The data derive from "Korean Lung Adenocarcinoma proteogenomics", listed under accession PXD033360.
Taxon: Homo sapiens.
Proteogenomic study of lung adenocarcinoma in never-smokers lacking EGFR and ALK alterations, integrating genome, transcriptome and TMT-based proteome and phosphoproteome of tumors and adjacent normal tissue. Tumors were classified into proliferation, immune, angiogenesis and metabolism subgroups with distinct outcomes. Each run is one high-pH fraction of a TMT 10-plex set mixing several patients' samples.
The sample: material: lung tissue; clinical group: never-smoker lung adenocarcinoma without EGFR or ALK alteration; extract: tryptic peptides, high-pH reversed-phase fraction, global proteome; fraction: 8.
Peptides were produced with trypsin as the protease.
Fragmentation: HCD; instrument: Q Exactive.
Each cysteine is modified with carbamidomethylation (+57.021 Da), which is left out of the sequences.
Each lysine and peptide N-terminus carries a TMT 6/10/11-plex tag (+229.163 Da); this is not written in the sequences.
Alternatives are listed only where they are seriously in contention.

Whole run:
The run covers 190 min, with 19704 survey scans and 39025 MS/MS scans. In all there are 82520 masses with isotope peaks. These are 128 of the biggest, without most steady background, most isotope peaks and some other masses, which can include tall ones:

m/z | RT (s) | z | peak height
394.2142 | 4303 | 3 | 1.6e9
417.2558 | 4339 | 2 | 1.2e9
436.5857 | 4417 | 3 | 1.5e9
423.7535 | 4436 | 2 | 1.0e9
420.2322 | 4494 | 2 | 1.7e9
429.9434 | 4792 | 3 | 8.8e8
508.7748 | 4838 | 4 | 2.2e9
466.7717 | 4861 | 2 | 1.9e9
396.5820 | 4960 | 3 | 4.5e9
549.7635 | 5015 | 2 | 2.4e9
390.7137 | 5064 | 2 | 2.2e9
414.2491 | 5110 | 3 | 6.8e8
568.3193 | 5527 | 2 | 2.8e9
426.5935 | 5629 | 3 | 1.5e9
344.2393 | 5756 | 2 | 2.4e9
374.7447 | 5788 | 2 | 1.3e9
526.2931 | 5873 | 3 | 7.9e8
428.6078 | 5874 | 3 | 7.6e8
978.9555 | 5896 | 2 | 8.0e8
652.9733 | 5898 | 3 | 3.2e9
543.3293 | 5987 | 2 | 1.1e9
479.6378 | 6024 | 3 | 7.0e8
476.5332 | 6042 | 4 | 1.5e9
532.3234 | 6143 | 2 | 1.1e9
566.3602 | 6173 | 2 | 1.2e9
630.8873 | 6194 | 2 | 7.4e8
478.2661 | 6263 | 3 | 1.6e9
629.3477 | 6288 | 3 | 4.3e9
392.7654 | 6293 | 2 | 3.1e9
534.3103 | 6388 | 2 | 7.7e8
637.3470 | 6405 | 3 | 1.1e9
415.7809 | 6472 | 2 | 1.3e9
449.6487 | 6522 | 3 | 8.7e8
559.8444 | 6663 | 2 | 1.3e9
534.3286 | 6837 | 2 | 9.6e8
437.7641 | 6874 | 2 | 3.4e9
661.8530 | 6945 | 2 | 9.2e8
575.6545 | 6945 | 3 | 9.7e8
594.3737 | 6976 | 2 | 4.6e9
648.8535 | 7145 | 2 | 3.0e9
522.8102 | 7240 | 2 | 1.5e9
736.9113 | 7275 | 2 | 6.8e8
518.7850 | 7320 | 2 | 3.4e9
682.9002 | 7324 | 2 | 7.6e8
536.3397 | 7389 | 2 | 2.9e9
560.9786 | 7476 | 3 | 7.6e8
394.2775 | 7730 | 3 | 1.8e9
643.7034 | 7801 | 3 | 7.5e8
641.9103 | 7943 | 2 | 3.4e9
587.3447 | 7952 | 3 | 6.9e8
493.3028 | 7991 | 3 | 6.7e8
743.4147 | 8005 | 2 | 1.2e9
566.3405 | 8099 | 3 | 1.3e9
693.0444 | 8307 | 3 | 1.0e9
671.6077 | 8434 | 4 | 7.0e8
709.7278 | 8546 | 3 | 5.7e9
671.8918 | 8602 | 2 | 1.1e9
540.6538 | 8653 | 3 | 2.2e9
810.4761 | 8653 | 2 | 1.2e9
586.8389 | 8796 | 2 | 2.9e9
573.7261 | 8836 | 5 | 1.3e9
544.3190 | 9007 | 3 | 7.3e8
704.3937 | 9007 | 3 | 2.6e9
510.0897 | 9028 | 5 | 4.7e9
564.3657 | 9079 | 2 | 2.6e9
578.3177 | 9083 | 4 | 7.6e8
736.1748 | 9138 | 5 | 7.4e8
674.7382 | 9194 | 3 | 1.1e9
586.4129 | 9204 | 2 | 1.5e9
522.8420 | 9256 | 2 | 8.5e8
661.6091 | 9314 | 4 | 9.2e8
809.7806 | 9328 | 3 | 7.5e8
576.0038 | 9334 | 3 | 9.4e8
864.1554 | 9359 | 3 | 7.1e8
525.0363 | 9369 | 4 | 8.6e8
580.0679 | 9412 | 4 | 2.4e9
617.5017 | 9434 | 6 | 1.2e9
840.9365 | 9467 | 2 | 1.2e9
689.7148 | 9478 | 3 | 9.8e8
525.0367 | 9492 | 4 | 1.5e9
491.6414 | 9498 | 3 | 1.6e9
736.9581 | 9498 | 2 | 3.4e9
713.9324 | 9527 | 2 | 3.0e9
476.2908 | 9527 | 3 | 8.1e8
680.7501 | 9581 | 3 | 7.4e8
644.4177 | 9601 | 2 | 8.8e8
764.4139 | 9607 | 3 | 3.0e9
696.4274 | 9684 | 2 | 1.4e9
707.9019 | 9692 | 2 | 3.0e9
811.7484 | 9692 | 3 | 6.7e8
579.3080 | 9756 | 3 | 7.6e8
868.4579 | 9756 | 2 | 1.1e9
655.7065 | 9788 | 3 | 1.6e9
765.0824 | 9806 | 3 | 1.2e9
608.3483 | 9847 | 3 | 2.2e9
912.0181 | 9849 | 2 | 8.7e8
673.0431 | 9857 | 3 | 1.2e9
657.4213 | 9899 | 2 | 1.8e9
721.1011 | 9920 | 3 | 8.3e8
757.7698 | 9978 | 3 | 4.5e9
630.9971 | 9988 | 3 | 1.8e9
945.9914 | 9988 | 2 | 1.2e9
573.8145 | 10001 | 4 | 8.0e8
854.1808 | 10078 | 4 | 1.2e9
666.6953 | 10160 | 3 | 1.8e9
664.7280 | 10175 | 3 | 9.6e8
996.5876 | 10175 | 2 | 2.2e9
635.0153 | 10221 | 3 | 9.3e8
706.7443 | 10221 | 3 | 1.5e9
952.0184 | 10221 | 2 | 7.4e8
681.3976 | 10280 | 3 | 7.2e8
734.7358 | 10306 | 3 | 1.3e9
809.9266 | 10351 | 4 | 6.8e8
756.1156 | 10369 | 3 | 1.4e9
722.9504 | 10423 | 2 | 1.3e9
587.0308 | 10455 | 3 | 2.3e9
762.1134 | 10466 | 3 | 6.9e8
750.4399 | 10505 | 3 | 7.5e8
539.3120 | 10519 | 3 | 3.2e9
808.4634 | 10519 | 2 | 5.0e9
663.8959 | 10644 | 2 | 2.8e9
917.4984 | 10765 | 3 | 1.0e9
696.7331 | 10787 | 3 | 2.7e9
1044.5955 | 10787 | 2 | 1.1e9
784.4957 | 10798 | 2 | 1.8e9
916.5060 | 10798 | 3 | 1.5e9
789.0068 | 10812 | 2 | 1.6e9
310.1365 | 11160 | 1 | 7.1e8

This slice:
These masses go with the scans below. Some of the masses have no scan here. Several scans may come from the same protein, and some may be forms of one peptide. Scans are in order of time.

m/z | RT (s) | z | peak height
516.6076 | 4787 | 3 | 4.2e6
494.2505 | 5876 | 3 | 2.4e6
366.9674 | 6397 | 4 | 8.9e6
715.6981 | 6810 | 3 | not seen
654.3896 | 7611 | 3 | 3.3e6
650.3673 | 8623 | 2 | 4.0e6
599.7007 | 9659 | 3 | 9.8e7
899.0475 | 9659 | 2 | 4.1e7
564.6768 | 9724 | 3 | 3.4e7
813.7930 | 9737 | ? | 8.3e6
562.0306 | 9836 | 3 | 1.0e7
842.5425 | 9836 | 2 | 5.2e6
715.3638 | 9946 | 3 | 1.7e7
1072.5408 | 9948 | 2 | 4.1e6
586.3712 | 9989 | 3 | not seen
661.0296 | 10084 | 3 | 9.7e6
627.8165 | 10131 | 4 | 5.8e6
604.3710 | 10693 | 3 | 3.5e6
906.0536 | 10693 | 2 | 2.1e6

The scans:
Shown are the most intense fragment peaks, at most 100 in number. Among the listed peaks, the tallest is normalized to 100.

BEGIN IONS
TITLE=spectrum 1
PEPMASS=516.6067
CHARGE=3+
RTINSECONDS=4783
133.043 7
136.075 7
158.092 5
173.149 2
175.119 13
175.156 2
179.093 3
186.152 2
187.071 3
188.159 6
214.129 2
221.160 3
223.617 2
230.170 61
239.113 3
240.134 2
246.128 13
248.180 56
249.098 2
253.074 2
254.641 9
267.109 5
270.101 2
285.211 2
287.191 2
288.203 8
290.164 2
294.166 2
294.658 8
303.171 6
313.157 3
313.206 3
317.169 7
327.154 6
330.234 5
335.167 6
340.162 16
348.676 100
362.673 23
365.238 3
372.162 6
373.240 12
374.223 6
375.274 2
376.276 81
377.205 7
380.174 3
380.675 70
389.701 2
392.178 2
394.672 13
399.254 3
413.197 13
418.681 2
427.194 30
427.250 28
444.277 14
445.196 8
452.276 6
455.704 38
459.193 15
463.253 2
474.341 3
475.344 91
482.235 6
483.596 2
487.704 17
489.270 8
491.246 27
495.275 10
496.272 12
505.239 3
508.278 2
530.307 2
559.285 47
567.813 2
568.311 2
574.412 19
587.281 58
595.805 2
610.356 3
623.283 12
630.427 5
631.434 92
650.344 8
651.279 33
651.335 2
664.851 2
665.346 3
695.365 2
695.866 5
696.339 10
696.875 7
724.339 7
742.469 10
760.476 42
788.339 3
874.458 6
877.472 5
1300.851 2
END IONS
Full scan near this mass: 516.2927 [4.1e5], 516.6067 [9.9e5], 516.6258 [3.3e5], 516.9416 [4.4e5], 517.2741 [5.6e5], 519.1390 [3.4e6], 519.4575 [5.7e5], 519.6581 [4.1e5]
Assignments:
mz,ion
376.28,y1 +K
475.34,y2 +V
574.41,y3 +V
631.43,y4 +G
760.48,y5 +E
377.21,b1 +M(ox)
491.25,b2 +N
651.28,b3 +C
788.34,b4 +H
394.67,b4(2+)
459.19,b5(2+) +E
487.70,b6(2+) +G
742.47,y5-H2O
427.25,b2-CH4SO
587.28,b3-CH4SO
724.34,b4-CH4SO
463.25,a2
623.28,a3
495.28,prec-CH4SO(3+)
133.04,Imm-C(cam)
230.17,intact tag
Peptide call: M(ox)NCHEGVVK - near certain
From: Ribonuclease 4 (RNASE4, P34096)

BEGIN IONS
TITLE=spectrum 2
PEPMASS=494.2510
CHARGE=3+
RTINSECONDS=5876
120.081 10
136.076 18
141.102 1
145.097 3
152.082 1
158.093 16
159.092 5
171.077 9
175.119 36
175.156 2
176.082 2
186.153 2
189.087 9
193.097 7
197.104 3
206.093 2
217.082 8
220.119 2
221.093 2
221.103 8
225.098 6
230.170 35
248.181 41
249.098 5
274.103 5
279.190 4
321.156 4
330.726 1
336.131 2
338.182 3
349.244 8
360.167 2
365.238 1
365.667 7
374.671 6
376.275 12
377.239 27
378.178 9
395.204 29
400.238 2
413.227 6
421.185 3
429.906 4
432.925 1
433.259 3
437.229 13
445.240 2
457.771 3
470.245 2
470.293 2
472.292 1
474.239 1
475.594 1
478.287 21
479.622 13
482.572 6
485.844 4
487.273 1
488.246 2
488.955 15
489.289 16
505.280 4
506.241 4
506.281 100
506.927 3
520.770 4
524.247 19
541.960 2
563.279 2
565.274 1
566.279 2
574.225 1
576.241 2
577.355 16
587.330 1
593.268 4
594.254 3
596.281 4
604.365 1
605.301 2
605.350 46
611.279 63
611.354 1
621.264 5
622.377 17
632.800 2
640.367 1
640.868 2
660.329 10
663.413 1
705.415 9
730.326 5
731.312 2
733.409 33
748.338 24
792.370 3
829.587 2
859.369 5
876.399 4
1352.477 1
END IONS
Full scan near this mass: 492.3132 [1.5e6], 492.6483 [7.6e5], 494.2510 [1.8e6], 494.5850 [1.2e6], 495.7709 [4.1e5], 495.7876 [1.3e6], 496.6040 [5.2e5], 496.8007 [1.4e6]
Assignments:
mz,ion
175.12,y1 +R
338.18,y2 +Y
395.20,y3 +G
524.25,y4 +E
611.28,y5 +S
748.34,y6 +H
374.67,y6(2+)
876.40,y7 +Q
377.24,b1 +F
506.28,b2 +E
605.35,b3 +V
733.41,b4 +Q
158.09,y1-NH3
321.16,y2-NH3
378.18,y3-NH3
506.24,y4-H2O
593.27,y5-H2O
594.25,y5-NH3
730.33,y6-H2O
731.31,y6-NH3
365.67,y6-H2O(2+)
859.37,y7-NH3
470.25,b6-H2O(2+)
563.28,b8-H2O(2+)
349.24,a1
478.29,a2
577.36,a3
705.42,a4
488.25,prec-H2O(3+)
189.09,int(SE-CO)
193.10,int(GY-CO)
197.10,int(HS-CO)
217.08,int(SE)
221.09,int(GY)
225.10,int(HS)
274.10,int(SEG)
120.08,Imm-F
136.08,Imm-Y
230.17,intact tag
Peptide call: FEVQHSEGYR - near certain
From: Nuclear distribution protein nudE homolog 1 (NDE1, Q9NXR1)

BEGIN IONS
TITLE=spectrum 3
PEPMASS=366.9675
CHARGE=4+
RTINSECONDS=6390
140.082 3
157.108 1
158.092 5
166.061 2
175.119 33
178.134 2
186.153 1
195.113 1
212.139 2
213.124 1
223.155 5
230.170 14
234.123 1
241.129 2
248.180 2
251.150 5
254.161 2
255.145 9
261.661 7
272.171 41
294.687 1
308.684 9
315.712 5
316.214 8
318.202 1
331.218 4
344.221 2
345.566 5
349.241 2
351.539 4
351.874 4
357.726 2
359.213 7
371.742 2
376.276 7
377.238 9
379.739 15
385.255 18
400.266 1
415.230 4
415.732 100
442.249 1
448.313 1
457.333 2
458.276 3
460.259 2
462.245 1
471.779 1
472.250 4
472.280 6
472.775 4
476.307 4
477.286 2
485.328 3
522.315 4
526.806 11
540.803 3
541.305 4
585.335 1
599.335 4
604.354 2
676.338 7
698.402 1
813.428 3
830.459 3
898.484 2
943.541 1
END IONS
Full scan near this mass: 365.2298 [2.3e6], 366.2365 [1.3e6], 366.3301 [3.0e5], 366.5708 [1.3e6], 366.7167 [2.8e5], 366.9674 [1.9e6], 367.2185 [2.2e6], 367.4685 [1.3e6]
Assignments:
mz,ion
175.12,y1 +R
272.17,y2 +P
385.26,y3 +L
522.32,y4 +H
261.66,y4(2+)
318.20,y5(2+) +L
359.21,b1 +E
460.26,b2 +T
308.68,b3(2+) +R
830.46,b5 +VD
415.73,b5(2+)
943.54,b6 +L
540.80,b7(2+) +H
157.11,y1-H2O
158.09,y1-NH3
254.16,y2-H2O
255.15,y2-NH3
442.25,b2-H2O
599.34,b3-NH3
698.40,b4-NH3
813.43,b5-NH3
331.22,a1
223.16,int(LH-CO)
251.15,int(LH)
472.25,int(TRVD)
230.17,intact tag
541.31,b7(2+)+i
Peptide call: ETRVDLHLPR - near certain
From: Serpin B3 (SERPINB3, P29508)

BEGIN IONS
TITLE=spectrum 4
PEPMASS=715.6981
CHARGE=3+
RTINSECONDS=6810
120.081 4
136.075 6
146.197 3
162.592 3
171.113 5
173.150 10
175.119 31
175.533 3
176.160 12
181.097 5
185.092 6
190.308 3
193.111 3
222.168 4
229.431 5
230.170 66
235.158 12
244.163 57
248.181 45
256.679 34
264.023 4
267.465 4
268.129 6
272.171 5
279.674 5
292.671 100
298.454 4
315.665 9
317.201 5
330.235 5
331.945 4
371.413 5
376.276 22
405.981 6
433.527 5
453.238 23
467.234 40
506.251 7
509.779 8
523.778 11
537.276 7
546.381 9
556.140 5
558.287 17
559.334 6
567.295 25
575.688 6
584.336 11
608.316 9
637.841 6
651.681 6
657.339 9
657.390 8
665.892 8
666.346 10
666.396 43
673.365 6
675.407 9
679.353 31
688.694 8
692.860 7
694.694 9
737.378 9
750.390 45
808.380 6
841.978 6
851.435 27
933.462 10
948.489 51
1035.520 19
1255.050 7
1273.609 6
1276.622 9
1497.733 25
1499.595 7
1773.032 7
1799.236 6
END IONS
Assignments:
mz,ion
175.12,y1 +R
537.28,y4 +NFT
608.32,y5 +A
679.35,y6 +A
750.39,y7 +A
851.44,y8 +T
948.49,y9 +P
1035.52,y10 +S
1497.73,y14
315.67,b3-NH3(2+)
1276.62,b9-NH3
120.08,Imm-F
136.08,Imm-Y
230.17,intact tag
Peptide call: M(ox)RNGYELSPTAAANFTR isolated at M+1 - very likely
From: Proteasome subunit beta type-2 (PSMB2, P49721)

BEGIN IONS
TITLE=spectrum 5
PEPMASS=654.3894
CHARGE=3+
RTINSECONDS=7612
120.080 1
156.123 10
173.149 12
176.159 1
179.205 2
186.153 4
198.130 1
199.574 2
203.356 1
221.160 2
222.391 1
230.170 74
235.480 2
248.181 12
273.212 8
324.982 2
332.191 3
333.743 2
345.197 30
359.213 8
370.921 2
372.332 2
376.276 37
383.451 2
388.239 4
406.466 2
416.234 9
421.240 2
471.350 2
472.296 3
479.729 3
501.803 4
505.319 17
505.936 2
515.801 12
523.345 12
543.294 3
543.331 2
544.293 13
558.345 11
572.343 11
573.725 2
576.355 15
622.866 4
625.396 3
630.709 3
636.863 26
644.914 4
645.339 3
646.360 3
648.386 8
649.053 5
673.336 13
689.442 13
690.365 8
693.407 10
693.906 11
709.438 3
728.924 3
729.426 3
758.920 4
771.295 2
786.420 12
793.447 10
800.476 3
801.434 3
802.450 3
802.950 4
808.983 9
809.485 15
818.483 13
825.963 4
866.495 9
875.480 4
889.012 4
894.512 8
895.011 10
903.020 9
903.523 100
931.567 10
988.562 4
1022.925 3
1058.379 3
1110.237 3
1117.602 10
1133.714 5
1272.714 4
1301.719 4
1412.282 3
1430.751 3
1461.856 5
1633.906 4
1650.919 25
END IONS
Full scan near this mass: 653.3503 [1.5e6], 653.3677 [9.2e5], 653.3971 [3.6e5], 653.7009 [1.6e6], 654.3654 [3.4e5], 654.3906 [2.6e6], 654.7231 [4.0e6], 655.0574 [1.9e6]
Assignments:
mz,ion
376.28,y1 +K
505.32,y2 +E
576.36,y3 +A
689.44,y4 +L
818.48,y5 +E
931.57,y6 +L
644.91,y7(2+) +K
709.44,y8(2+) +E
808.98,y10(2+) +AQ
345.20,b1 +D
416.23,b2 +A
544.29,b3 +Q
673.34,b4 +E
515.80,b5(2+) +K
572.34,b6(2+) +L
1272.71,b7 +E
636.86,b7(2+)
693.41,b8(2+) +L
728.92,b9(2+) +A
793.45,b10(2+) +E
558.35,y3-H2O
800.48,y5-H2O
388.24,a2
645.34,a4
648.39,prec-H2O(3+)
230.17,intact tag
693.91,b8(2+)+i
729.43,b9(2+)+i
809.49,y10(2+)+i
Peptide call: DAQEKLELAEK - near certain
From: Tropomyosin alpha-1 chain (TPM1, P09493) (or a close relative)

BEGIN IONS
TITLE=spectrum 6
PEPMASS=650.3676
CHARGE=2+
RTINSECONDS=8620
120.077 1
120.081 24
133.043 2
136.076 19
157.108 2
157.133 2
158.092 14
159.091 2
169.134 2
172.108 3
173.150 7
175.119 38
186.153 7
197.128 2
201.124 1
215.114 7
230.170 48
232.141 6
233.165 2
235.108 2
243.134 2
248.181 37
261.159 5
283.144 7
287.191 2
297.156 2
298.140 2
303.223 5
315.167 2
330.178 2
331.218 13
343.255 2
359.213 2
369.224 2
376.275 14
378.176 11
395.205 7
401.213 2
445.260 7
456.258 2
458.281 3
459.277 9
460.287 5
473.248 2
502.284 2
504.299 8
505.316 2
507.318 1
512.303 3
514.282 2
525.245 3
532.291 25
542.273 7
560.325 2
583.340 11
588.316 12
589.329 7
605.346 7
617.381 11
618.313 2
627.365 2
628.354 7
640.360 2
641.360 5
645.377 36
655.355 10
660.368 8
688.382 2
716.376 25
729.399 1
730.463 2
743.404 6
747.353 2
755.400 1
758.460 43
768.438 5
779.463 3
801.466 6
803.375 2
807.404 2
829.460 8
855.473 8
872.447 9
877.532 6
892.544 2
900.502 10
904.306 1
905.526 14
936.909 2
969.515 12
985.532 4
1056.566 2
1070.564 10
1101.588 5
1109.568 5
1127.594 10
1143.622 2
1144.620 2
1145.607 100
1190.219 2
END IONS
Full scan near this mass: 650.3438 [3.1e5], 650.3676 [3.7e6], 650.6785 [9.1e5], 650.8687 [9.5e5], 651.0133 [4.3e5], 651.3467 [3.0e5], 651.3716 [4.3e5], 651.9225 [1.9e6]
Assignments:
mz,ion
175.12,y1 +R
232.14,y2 +G
395.21,y3 +Y
542.27,y4 +F
655.36,y5 +L
768.44,y6 +I
855.47,y7 +S
969.52,y8 +N
331.22,b1 +T
445.26,b2 +N
532.29,b3 +S
645.38,b4 +I
758.46,b5 +L
905.53,b6 +F
157.11,y1-H2O
158.09,y1-NH3
215.11,y2-NH3
378.18,y3-NH3
525.25,y4-NH3
514.28,b3-H2O
627.37,b4-H2O
628.35,b4-NH3
303.22,a1
504.30,a3
617.38,a4
730.46,a5
877.53,a6
641.36,prec-H2O(2+)
201.12,int(SI)
233.17,int(LF-CO)
261.16,int(LF)
297.16,int(NSI-H2O)
315.17,int(NSI)
120.08,Imm-F
136.08,Imm-Y
230.17,intact tag
Peptide call: TNSILFYGR - near certain
From: Serpin B3 (SERPINB3, P29508) (or a close relative)

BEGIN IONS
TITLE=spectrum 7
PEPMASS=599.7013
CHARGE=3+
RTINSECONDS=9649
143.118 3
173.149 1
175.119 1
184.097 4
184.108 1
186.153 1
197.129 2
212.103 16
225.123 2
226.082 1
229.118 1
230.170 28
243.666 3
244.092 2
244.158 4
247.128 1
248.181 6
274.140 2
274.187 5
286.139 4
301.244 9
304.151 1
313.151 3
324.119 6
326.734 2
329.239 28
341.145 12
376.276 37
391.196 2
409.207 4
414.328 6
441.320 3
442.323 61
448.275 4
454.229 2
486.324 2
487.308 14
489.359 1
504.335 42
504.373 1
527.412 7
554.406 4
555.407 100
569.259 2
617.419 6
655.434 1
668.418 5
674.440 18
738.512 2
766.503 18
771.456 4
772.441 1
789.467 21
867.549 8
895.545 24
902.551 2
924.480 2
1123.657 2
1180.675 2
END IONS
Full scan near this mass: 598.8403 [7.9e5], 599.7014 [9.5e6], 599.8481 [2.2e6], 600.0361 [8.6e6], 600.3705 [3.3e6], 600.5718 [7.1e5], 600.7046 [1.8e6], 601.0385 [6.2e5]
Assignments:
mz,ion
376.28,y1 +K
504.34,y2 +Q
617.42,y3 +L
674.44,y4 +G
789.47,y5 +D
902.55,y6 +I
329.24,b1 +V
442.32,b2 +L
555.41,b3 +L
766.50,b5 +PN
895.55,b6 +E
1123.66,b8 +ID
1180.68,b9 +G
486.32,y2-H2O
487.31,y2-NH3
244.16,y2-NH3(2+)
771.46,y5-H2O
772.44,y5-NH3
301.24,a1
414.33,a2
527.41,a3
738.51,a5
867.55,a6
184.11,int(PN-CO)
212.10,int(PN)
226.08,int(NE-H2O)
229.12,int(ID)
244.09,int(NE)
286.14,int(IDG)
341.15,int(PNE)
454.23,int(LPNE)
569.26,int(PNEID)
230.17,intact tag
Peptide call: VLLPNEIDGLQK - near certain
From: Serpin B3 (SERPINB3, P29508) (or a close relative)

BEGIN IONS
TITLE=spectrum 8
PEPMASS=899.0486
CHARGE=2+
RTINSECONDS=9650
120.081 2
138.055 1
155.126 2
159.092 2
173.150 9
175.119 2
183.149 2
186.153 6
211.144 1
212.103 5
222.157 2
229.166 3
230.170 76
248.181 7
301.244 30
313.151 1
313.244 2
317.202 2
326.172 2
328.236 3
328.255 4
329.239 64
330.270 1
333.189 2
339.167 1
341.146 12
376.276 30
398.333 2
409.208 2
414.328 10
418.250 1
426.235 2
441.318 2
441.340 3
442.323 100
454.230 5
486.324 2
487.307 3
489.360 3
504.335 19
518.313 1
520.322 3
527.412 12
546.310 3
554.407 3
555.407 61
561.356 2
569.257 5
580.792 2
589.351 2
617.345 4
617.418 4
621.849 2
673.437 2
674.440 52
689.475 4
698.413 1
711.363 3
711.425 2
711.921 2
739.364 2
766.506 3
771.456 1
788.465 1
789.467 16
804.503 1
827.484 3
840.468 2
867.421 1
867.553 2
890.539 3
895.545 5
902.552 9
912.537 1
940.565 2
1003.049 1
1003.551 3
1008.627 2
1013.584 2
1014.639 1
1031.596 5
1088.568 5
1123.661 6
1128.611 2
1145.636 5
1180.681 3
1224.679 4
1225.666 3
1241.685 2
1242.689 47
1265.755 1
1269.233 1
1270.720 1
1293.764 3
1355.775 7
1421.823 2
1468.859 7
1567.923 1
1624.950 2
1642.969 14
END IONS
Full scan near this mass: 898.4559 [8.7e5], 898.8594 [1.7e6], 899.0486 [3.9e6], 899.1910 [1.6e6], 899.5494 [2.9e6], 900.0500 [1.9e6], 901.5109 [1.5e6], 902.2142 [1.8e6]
The same neutral mass as scan 7, at another charge and at about the same time. The peaks in common include scan 7's b8, b9, y1, y2, y3, y4, y5 and y6.
Assignments:
mz,ion
376.28,y1 +K
504.34,y2 +Q
617.42,y3 +L
674.44,y4 +G
789.47,y5 +D
902.55,y6 +I
1031.60,y7 +E
1145.64,y8 +N
1242.69,y9 +P
621.85,y9(2+)
1355.78,y10 +L
1468.86,y11 +L
329.24,b1 +V
442.32,b2 +L
555.41,b3 +L
766.51,b5 +PN
895.55,b6 +E
1008.63,b7 +I
1123.66,b8 +D
1180.68,b9 +G
1293.76,b10 +L
1421.82,b11 +Q
486.32,y2-H2O
487.31,y2-NH3
771.46,y5-H2O
1013.58,y7-H2O
1128.61,y8-NH3
1224.68,y9-H2O
1225.67,y9-NH3
301.24,a1
414.33,a2
527.41,a3
867.55,a6
890.54,prec-NH3(2+)
183.15,int(LP-CO)
211.14,int(LP)
212.10,int(PN)
341.15,int(PNE)
454.23,int(LPNE)
569.26,int(PNEID)
230.17,intact tag
Peptide call: VLLPNEIDGLQK - near certain
From: Serpin B3 (SERPINB3, P29508) (or a close relative)

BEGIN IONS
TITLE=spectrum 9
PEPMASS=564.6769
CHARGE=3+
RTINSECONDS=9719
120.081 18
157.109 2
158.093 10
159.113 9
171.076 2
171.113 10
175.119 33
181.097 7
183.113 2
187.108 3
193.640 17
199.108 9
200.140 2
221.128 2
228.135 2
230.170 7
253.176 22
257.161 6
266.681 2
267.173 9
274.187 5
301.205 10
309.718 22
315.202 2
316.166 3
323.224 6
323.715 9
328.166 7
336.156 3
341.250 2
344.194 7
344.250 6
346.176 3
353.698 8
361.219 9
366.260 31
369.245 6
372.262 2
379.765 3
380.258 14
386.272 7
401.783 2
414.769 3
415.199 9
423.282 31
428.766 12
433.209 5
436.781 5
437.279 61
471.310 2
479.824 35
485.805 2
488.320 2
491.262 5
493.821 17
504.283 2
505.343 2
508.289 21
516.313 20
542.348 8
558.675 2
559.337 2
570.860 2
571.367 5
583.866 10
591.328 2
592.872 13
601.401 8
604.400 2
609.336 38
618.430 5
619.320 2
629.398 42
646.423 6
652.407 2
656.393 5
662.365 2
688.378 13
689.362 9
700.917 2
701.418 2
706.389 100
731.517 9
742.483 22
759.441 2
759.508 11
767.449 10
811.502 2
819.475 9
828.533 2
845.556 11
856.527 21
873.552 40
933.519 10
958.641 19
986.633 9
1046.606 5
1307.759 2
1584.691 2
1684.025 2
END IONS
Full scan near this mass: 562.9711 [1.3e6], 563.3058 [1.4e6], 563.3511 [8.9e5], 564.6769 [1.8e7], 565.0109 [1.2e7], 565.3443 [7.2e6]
Assignments:
mz,ion
175.12,y1 +R
274.19,y2 +V
361.22,y3 +S
508.29,y4 +F
609.34,y5 +T
706.39,y6 +P
353.70,y6(2+)
819.48,y7 +L
933.52,y8 +N
1046.61,y9 +L
386.27,b1 +R
193.64,b1(2+)
267.17,b2(2+) +F
646.42,b3 +I
323.72,b3(2+)
759.51,b4 +L
380.26,b4(2+)
873.55,b5 +N
437.28,b5(2+)
986.63,b6 +L
493.82,b6(2+)
542.35,b7(2+) +P
592.87,b8(2+) +T
157.11,y1-H2O
158.09,y1-NH3
257.16,y2-NH3
344.19,y3-NH3
491.26,y4-NH3
591.33,y5-H2O
688.38,y6-H2O
689.36,y6-NH3
516.31,b2-NH3
629.40,b3-NH3
315.20,b3-NH3(2+)
742.48,b4-NH3
856.53,b5-NH3
428.77,b5-NH3(2+)
583.87,b8-H2O(2+)
700.92,b10-H2O(2+)
505.34,a2
618.43,a3
731.52,a4
845.56,a5
958.64,a6
558.68,prec-H2O(3+)
159.11,int(SV-CO)
171.11,int(PT-CO)
181.10,int(PT-H2O)
187.11,int(SV)
199.11,int(PT)
200.14,int(LN-CO)
228.14,int(LN)
328.17,int(PTF-H2O)
336.16,int(TFS)
346.18,int(PTF)
433.21,int(PTFS)
120.08,Imm-F
230.17,intact tag
701.42,b10-H2O(2+)+i
Peptide call: RFILNLPTFSVR - near certain
From: Proteasome subunit beta type-2 (PSMB2, P49721)

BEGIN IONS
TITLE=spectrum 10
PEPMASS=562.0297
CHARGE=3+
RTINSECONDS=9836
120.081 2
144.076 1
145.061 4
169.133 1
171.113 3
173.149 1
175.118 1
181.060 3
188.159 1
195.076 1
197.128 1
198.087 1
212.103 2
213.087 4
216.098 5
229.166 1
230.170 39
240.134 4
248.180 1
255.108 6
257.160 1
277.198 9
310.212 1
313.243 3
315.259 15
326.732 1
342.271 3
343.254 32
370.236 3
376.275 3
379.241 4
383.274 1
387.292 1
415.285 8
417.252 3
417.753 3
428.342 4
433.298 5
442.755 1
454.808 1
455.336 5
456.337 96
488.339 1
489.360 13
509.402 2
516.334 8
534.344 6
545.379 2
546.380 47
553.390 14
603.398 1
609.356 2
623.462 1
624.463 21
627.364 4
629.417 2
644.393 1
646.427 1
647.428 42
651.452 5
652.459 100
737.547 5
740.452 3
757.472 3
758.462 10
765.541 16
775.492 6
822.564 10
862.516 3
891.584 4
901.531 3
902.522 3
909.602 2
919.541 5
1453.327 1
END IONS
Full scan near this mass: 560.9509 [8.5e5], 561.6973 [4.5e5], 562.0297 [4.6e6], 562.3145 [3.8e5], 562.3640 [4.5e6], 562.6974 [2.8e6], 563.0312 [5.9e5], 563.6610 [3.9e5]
Assignments:
mz,ion
489.36,y2 +KI
546.38,y3 +G
647.43,y4 +T
775.49,y5 +Q
862.52,y6 +S
919.54,y7 +G
343.25,b1 +I
456.34,b2 +L
553.39,b3 +P
652.46,b4 +V
765.54,b5 +L
822.56,b6 +G
909.60,b7 +S
629.42,y4-H2O
757.47,y5-H2O
758.46,y5-NH3
379.24,y5-H2O(2+)
901.53,y7-H2O
902.52,y7-NH3
891.58,b7-H2O
315.26,a1
428.34,a2
624.46,a4
737.55,a5
145.06,int(GS)
169.13,int(PV-CO)
171.11,int(LG)
197.13,int(PV)
198.09,int(SQ-H2O)
216.10,int(SQ)
310.21,int(LPV)
387.29,int(GK-CO)
415.29,int(GK)
516.33,int(TGK)
644.39,int(QTGK)
230.17,intact tag
Peptide call: ILPVLGSQTGKI - near certain
From: Dual specificity protein phosphatase 12 (DUSP12, Q9UNI6)

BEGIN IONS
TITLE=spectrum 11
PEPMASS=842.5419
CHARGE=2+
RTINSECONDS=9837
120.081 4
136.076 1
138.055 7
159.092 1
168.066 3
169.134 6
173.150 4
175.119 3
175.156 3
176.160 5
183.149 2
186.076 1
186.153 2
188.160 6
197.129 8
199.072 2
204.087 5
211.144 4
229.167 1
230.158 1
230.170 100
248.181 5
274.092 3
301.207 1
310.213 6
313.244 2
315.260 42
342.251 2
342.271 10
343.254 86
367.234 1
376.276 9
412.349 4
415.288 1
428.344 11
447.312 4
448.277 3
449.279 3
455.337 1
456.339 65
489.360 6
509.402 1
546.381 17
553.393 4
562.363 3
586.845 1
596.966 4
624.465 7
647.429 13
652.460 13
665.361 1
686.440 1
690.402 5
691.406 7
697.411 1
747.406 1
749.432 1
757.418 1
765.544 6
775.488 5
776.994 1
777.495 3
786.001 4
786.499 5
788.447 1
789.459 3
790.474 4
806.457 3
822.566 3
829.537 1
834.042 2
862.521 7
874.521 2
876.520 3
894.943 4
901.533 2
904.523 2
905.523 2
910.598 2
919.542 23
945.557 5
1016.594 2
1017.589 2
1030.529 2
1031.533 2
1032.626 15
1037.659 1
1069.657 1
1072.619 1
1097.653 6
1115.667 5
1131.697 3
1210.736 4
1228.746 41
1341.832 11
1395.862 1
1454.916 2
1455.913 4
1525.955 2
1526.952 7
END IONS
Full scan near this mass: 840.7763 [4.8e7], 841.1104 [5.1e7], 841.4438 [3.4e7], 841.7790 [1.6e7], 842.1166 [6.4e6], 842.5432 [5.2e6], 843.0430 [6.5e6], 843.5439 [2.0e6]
The same neutral mass as scan 10, at another charge and at about the same time. The peaks in common include scan 10's b5, b6, y2, y3, y4, y5, y6 and y7.
Assignments:
mz,ion
489.36,y2 +KI
546.38,y3 +G
647.43,y4 +T
775.49,y5 +Q
862.52,y6 +S
919.54,y7 +G
1032.63,y8 +L
1131.70,y9 +V
1228.75,y10 +P
1341.83,y11 +L
343.25,b1 +I
456.34,b2 +L
553.39,b3 +P
652.46,b4 +V
765.54,b5 +L
822.57,b6 +G
1037.66,b8 +SQ
776.99,b11(2+) +TGK
901.53,y7-H2O
1210.74,y10-H2O
315.26,a1
428.34,a2
624.47,a4
169.13,int(PV-CO)
183.15,int(LP-CO)
197.13,int(PV)
211.14,int(LP)
310.21,int(LPV)
367.23,int(PVLG)
415.29,int(GK)
230.17,intact tag
Peptide call: ILPVLGSQTGKI - near certain
From: Dual specificity protein phosphatase 12 (DUSP12, Q9UNI6)

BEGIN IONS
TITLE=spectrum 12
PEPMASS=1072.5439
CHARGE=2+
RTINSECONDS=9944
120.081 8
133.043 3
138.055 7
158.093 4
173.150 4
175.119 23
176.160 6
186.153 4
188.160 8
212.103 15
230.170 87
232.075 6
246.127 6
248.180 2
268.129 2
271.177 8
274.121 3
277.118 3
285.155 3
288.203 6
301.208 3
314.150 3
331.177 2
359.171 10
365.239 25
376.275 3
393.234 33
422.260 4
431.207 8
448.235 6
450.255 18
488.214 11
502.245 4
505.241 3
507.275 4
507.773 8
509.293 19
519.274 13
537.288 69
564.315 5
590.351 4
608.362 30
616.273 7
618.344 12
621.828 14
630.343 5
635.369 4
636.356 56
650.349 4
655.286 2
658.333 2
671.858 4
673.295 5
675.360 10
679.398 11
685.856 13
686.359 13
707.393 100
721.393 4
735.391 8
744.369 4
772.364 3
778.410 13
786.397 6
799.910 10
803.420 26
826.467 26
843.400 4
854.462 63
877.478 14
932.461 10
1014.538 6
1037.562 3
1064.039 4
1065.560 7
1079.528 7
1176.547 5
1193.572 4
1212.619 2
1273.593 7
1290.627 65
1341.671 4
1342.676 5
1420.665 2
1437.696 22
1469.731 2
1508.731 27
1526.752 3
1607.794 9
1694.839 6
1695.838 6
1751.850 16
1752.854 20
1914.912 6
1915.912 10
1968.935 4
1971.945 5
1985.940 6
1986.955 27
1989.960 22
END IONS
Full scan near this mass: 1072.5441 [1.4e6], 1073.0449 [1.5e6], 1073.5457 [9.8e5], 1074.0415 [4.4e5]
Assignments:
mz,ion
175.12,y1 +R
288.20,y2 +L
448.24,y3 +C
519.27,y4 +A
618.34,y5 +V
675.36,y6 +G
803.42,y7 +Q
932.46,y8 +E
1079.53,y9 +F
1193.57,y10 +N
1290.63,y11 +P
1437.70,y12 +F
1508.73,y13 +A
1607.79,y14 +V
1694.84,y15 +S
1751.85,y16 +G
393.23,b1 +Y
450.26,b2 +G
537.29,b3 +S
636.36,b4 +V
707.39,b5 +A
854.46,b6 +F
1065.56,b8 +PN
1212.62,b9 +F
1341.67,b10 +E
1469.73,b11 +Q
1526.75,b12 +G
158.09,y1-NH3
271.18,y2-NH3
431.21,y3-NH3
502.25,y4-NH3
658.33,y6-NH3
786.40,y7-NH3
1176.55,y10-NH3
1273.59,y11-NH3
1420.67,y12-NH3
365.24,a1
422.26,a2
509.29,a3
608.36,a4
679.40,a5
826.47,a6
1037.56,a8
1064.04,prec-NH3(2+)
212.10,int(PN)
232.08,int(AC)
246.13,int(CL-CO)
274.12,int(CL)
277.12,int(FE)
285.16,int(QGV)
359.17,int(FPN)
488.21,int(PNFE)
616.27,int(PNFEQ)
673.30,int(PNFEQG)
120.08,Imm-F
133.04,Imm-C(cam)
230.17,intact tag
1342.68,b10+i
1695.84,y15+i
1752.85,y16+i
Peptide call: YGSVAFPNFEQGVACLR - near certain
From: Alkyldihydroxyacetonephosphate synthase, peroxisomal (AGPS, O00116)

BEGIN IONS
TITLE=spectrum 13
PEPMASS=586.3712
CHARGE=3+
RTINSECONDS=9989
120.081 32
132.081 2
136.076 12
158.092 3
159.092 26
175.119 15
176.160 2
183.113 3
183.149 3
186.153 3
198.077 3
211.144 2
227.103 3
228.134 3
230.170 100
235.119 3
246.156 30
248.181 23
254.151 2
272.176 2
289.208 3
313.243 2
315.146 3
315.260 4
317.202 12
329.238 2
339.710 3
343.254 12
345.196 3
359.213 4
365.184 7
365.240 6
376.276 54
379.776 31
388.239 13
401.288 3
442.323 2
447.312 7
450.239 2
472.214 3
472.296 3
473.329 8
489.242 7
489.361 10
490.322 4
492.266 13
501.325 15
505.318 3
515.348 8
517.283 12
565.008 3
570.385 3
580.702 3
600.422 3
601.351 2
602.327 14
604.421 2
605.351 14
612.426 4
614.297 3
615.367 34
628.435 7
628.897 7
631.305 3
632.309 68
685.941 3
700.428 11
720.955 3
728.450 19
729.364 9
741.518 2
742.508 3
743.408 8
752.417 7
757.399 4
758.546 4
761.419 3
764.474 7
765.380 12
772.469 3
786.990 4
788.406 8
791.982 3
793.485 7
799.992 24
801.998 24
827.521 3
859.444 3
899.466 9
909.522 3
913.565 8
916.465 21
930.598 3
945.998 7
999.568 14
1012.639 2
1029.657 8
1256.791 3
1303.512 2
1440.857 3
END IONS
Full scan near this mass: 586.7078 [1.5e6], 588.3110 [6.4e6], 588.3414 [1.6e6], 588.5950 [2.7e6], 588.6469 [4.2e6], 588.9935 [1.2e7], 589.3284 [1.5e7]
Assignments:
mz,ion
376.28,y1 +K
758.55,y4 +LLR
379.78,y4(2+)
930.60,y6 +GD
1029.66,y7 +V
1256.79,y9 +NI
628.90,y9(2+)
720.96,y11(2+) +AL
317.20,b1 +S
388.24,b2 +A
501.33,b3 +L
615.37,b4 +N
728.45,b5 +I
827.52,b6 +V
999.57,b8 +GD
515.35,y2-NH3
628.44,y3-NH3
741.52,y4-NH3
913.57,y6-NH3
1012.64,y7-NH3
289.21,a1
473.33,a3
580.70,prec-NH3(3+)
230.17,intact tag
Peptide call: SALNIVGDLLRK - near certain
From: Nuclear distribution protein nudE homolog 1 (NDE1, Q9NXR1) (or a close relative)

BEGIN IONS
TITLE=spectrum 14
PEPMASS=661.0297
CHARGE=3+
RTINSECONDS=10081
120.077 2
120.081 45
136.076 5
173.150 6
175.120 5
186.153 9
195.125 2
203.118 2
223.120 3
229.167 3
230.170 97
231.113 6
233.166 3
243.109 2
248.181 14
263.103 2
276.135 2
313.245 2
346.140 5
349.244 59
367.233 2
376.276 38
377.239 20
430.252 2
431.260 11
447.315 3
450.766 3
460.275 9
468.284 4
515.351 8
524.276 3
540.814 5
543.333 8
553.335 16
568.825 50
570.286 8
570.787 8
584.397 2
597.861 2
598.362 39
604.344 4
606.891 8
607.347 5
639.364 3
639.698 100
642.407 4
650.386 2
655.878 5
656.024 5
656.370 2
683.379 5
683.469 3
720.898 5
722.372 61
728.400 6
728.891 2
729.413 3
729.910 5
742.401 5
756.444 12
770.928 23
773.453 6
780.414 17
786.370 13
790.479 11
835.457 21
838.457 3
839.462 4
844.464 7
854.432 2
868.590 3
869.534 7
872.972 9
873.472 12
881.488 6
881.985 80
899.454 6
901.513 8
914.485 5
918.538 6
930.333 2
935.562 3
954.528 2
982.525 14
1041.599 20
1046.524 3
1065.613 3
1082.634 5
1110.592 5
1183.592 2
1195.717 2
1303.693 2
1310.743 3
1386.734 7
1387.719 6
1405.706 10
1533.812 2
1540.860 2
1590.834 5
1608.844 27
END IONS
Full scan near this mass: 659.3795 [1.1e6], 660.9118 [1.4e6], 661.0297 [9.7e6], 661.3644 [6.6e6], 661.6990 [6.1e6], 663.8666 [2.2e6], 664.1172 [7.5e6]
Assignments:
mz,ion
376.28,y1 +K
935.56,y5
468.28,y5(2+)
1082.63,y6 +F
1195.72,y7 +L
598.36,y7(2+)
1310.74,y8 +D
655.88,y8(2+)
729.41,y9(2+) +F
377.24,b1 +F
524.28,b2 +M(ox)
786.37,b4 +FD
899.45,b5 +L
1046.52,b6 +F
515.35,y2-NH3
790.48,y4-NH3
918.54,y5-NH3
1065.61,y6-NH3
720.90,y9-NH3(2+)
460.28,b2-CH4SO
607.35,b3-CH4SO
722.37,b4-CH4SO
835.46,b5-CH4SO
982.53,b6-CH4SO
349.24,a1
639.70,prec-CH4SO(3+)
120.08,Imm-F
230.17,intact tag
Peptide call: FM(ox)FDLFQQFRK - near certain
From: Serpin B3 (SERPINB3, P29508) (or a close relative)

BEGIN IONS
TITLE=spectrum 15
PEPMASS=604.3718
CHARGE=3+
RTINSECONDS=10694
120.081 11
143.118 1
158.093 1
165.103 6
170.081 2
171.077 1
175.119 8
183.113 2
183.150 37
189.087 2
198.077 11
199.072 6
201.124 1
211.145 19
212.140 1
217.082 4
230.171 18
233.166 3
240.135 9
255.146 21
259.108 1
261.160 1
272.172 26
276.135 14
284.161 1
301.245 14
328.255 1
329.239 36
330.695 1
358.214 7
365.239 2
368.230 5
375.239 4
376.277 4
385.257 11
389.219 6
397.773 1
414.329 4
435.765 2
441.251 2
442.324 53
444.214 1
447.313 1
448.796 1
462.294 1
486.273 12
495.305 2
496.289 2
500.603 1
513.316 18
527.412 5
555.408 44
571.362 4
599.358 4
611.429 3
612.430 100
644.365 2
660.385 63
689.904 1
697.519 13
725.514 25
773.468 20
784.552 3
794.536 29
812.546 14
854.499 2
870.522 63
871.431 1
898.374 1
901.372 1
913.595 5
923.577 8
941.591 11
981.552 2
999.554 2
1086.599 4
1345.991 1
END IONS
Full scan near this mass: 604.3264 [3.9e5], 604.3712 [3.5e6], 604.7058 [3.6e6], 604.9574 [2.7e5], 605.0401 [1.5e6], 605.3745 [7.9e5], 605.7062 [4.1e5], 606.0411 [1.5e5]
Assignments:
mz,ion
175.12,y1 +R
272.17,y2 +P
385.26,y3 +L
513.32,y4 +Q
660.39,y5 +F
330.70,y5(2+)
773.47,y6 +I
870.52,y7 +P
435.77,y7(2+)
1086.60,y9 +SE
329.24,b1 +V
442.32,b2 +L
555.41,b3 +L
612.43,b4 +G
725.51,b5 +L
812.55,b6 +S
941.59,b7 +E
158.09,y1-NH3
255.15,y2-NH3
368.23,y3-NH3
495.31,y4-H2O
496.29,y4-NH3
981.55,y8-H2O
794.54,b6-H2O
923.58,b7-H2O
301.25,a1
414.33,a2
527.41,a3
697.52,a5
784.55,a6
913.60,a7
183.11,int(LS-H2O)
183.15,int(PI-CO)
189.09,int(SE-CO)
199.07,int(SE-H2O)
201.12,int(LS)
211.15,int(PI)
217.08,int(SE)
233.17,int(IF-CO)
261.16,int(IF)
276.14,int(FQ)
358.21,int(PIF)
389.22,int(IFQ)
486.27,int(PIFQ)
599.36,int(PIFQL)
120.08,Imm-F
230.17,intact tag
Peptide call: VLLGLSEPIFQLPR - near certain
From: Mitofusin-1 (MFN1, Q8IWA4)

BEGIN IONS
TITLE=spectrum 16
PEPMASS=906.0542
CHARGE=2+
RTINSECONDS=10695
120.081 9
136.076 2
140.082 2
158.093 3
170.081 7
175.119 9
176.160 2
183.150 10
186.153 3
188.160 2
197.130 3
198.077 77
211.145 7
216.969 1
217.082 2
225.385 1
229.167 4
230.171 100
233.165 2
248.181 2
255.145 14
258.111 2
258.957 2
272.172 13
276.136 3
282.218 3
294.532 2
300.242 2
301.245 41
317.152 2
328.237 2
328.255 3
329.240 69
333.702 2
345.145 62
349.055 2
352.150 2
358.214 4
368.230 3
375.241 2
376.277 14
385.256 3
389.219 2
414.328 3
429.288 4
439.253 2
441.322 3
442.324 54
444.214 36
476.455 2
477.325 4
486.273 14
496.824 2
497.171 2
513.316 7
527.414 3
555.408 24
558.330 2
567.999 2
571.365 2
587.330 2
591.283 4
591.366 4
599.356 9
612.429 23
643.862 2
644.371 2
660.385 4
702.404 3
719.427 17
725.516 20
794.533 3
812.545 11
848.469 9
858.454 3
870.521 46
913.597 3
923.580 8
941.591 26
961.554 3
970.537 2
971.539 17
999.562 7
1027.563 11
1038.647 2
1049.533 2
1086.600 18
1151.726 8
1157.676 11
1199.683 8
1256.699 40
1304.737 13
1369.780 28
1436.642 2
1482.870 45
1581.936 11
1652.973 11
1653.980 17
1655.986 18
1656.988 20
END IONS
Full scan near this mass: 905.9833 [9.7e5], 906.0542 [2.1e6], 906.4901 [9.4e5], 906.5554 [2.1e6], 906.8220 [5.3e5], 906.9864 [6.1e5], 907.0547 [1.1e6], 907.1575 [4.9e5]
Same neutral mass as scan 15, at another charge and at about the same time. Recurring here: that scan's b7, y1, y2, y3, y4, y5, y7 and y9.
Assignments:
mz,ion
175.12,y1 +R
272.17,y2 +P
385.26,y3 +L
513.32,y4 +Q
660.39,y5 +F
870.52,y7 +PI
999.56,y8 +E
1086.60,y9 +S
1199.68,y10 +L
1256.70,y11 +G
1369.78,y12 +L
1482.87,y13 +L
329.24,b1 +V
442.32,b2 +L
555.41,b3 +L
612.43,b4 +G
725.52,b5 +L
812.55,b6 +S
941.59,b7 +E
1038.65,b8 +P
1151.73,b9 +I
158.09,y1-NH3
255.15,y2-NH3
368.23,y3-NH3
794.53,b6-H2O
923.58,b7-H2O
301.25,a1
414.33,a2
527.41,a3
913.60,a7
183.15,int(PI-CO)
211.15,int(PI)
217.08,int(SE)
276.14,int(FQ)
358.21,int(PIF)
389.22,int(IFQ)
486.27,int(PIFQ)
599.36,int(PIFQL)
120.08,Imm-F
230.17,intact tag
Peptide call: VLLGLSEPIFQLPR - near certain
From: Mitofusin-1 (MFN1, Q8IWA4)

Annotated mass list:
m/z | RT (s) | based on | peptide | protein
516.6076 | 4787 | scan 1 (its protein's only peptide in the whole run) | M(ox)NCHEGVVK | RNASE4 (rests on one peptide)
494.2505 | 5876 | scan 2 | FEVQHSEGYR | NDE1
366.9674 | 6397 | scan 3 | ETRVDLHLPR | SERPINB3
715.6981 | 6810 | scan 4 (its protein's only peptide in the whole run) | M(ox)RNGYELSPTAAANFTR isolated at M+1 | PSMB2 (rests on one peptide)
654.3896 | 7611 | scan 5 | DAQEKLELAEK | TPM1 (or a close relative)
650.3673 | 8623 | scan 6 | TNSILFYGR | SERPINB3 (or a close relative)
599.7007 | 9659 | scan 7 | VLLPNEIDGLQK | SERPINB3 (or a close relative)
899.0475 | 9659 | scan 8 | VLLPNEIDGLQK | SERPINB3 (or a close relative)
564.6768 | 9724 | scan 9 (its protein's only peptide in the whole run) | RFILNLPTFSVR | PSMB2 (rests on one peptide)
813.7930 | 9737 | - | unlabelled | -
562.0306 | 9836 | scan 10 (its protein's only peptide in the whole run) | ILPVLGSQTGKI | DUSP12 (rests on one peptide)
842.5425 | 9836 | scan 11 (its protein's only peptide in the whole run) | ILPVLGSQTGKI | DUSP12 (rests on one peptide)
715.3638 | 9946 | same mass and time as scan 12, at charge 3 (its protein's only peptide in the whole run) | YGSVAFPNFEQGVACLR | AGPS (rests on one peptide)
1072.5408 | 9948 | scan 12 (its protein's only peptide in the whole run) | YGSVAFPNFEQGVACLR | AGPS (rests on one peptide)
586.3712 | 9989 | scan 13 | SALNIVGDLLRK | NDE1 (or a close relative)
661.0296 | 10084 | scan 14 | FM(ox)FDLFQQFRK | SERPINB3 (or a close relative)
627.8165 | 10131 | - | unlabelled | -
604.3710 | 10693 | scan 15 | VLLGLSEPIFQLPR | MFN1
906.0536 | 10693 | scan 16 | VLLGLSEPIFQLPR | MFN1

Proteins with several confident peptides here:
- Scans 2 and 13: 2 peptides of Nuclear distribution protein nudE homolog 1 (NDE1, Q9NXR1). These scans cover residues 82-91 and 252-263 of its 335 residues. 1 of the peptides could also come from a close relative.
- Scans 3, 6, 7, 8 and 14: 4 peptides of Serpin B3 (SERPINB3, P29508). These scans cover residues 11-21, 245-256, 277-286 and 378-386 of its 390 residues. 3 of the peptides could also come from a close relative.
- Scans 4 and 9: 2 peptides of Proteasome subunit beta type-2 (PSMB2, P49721). These scans cover residues 69-85 and 170-181 of its 201 residues.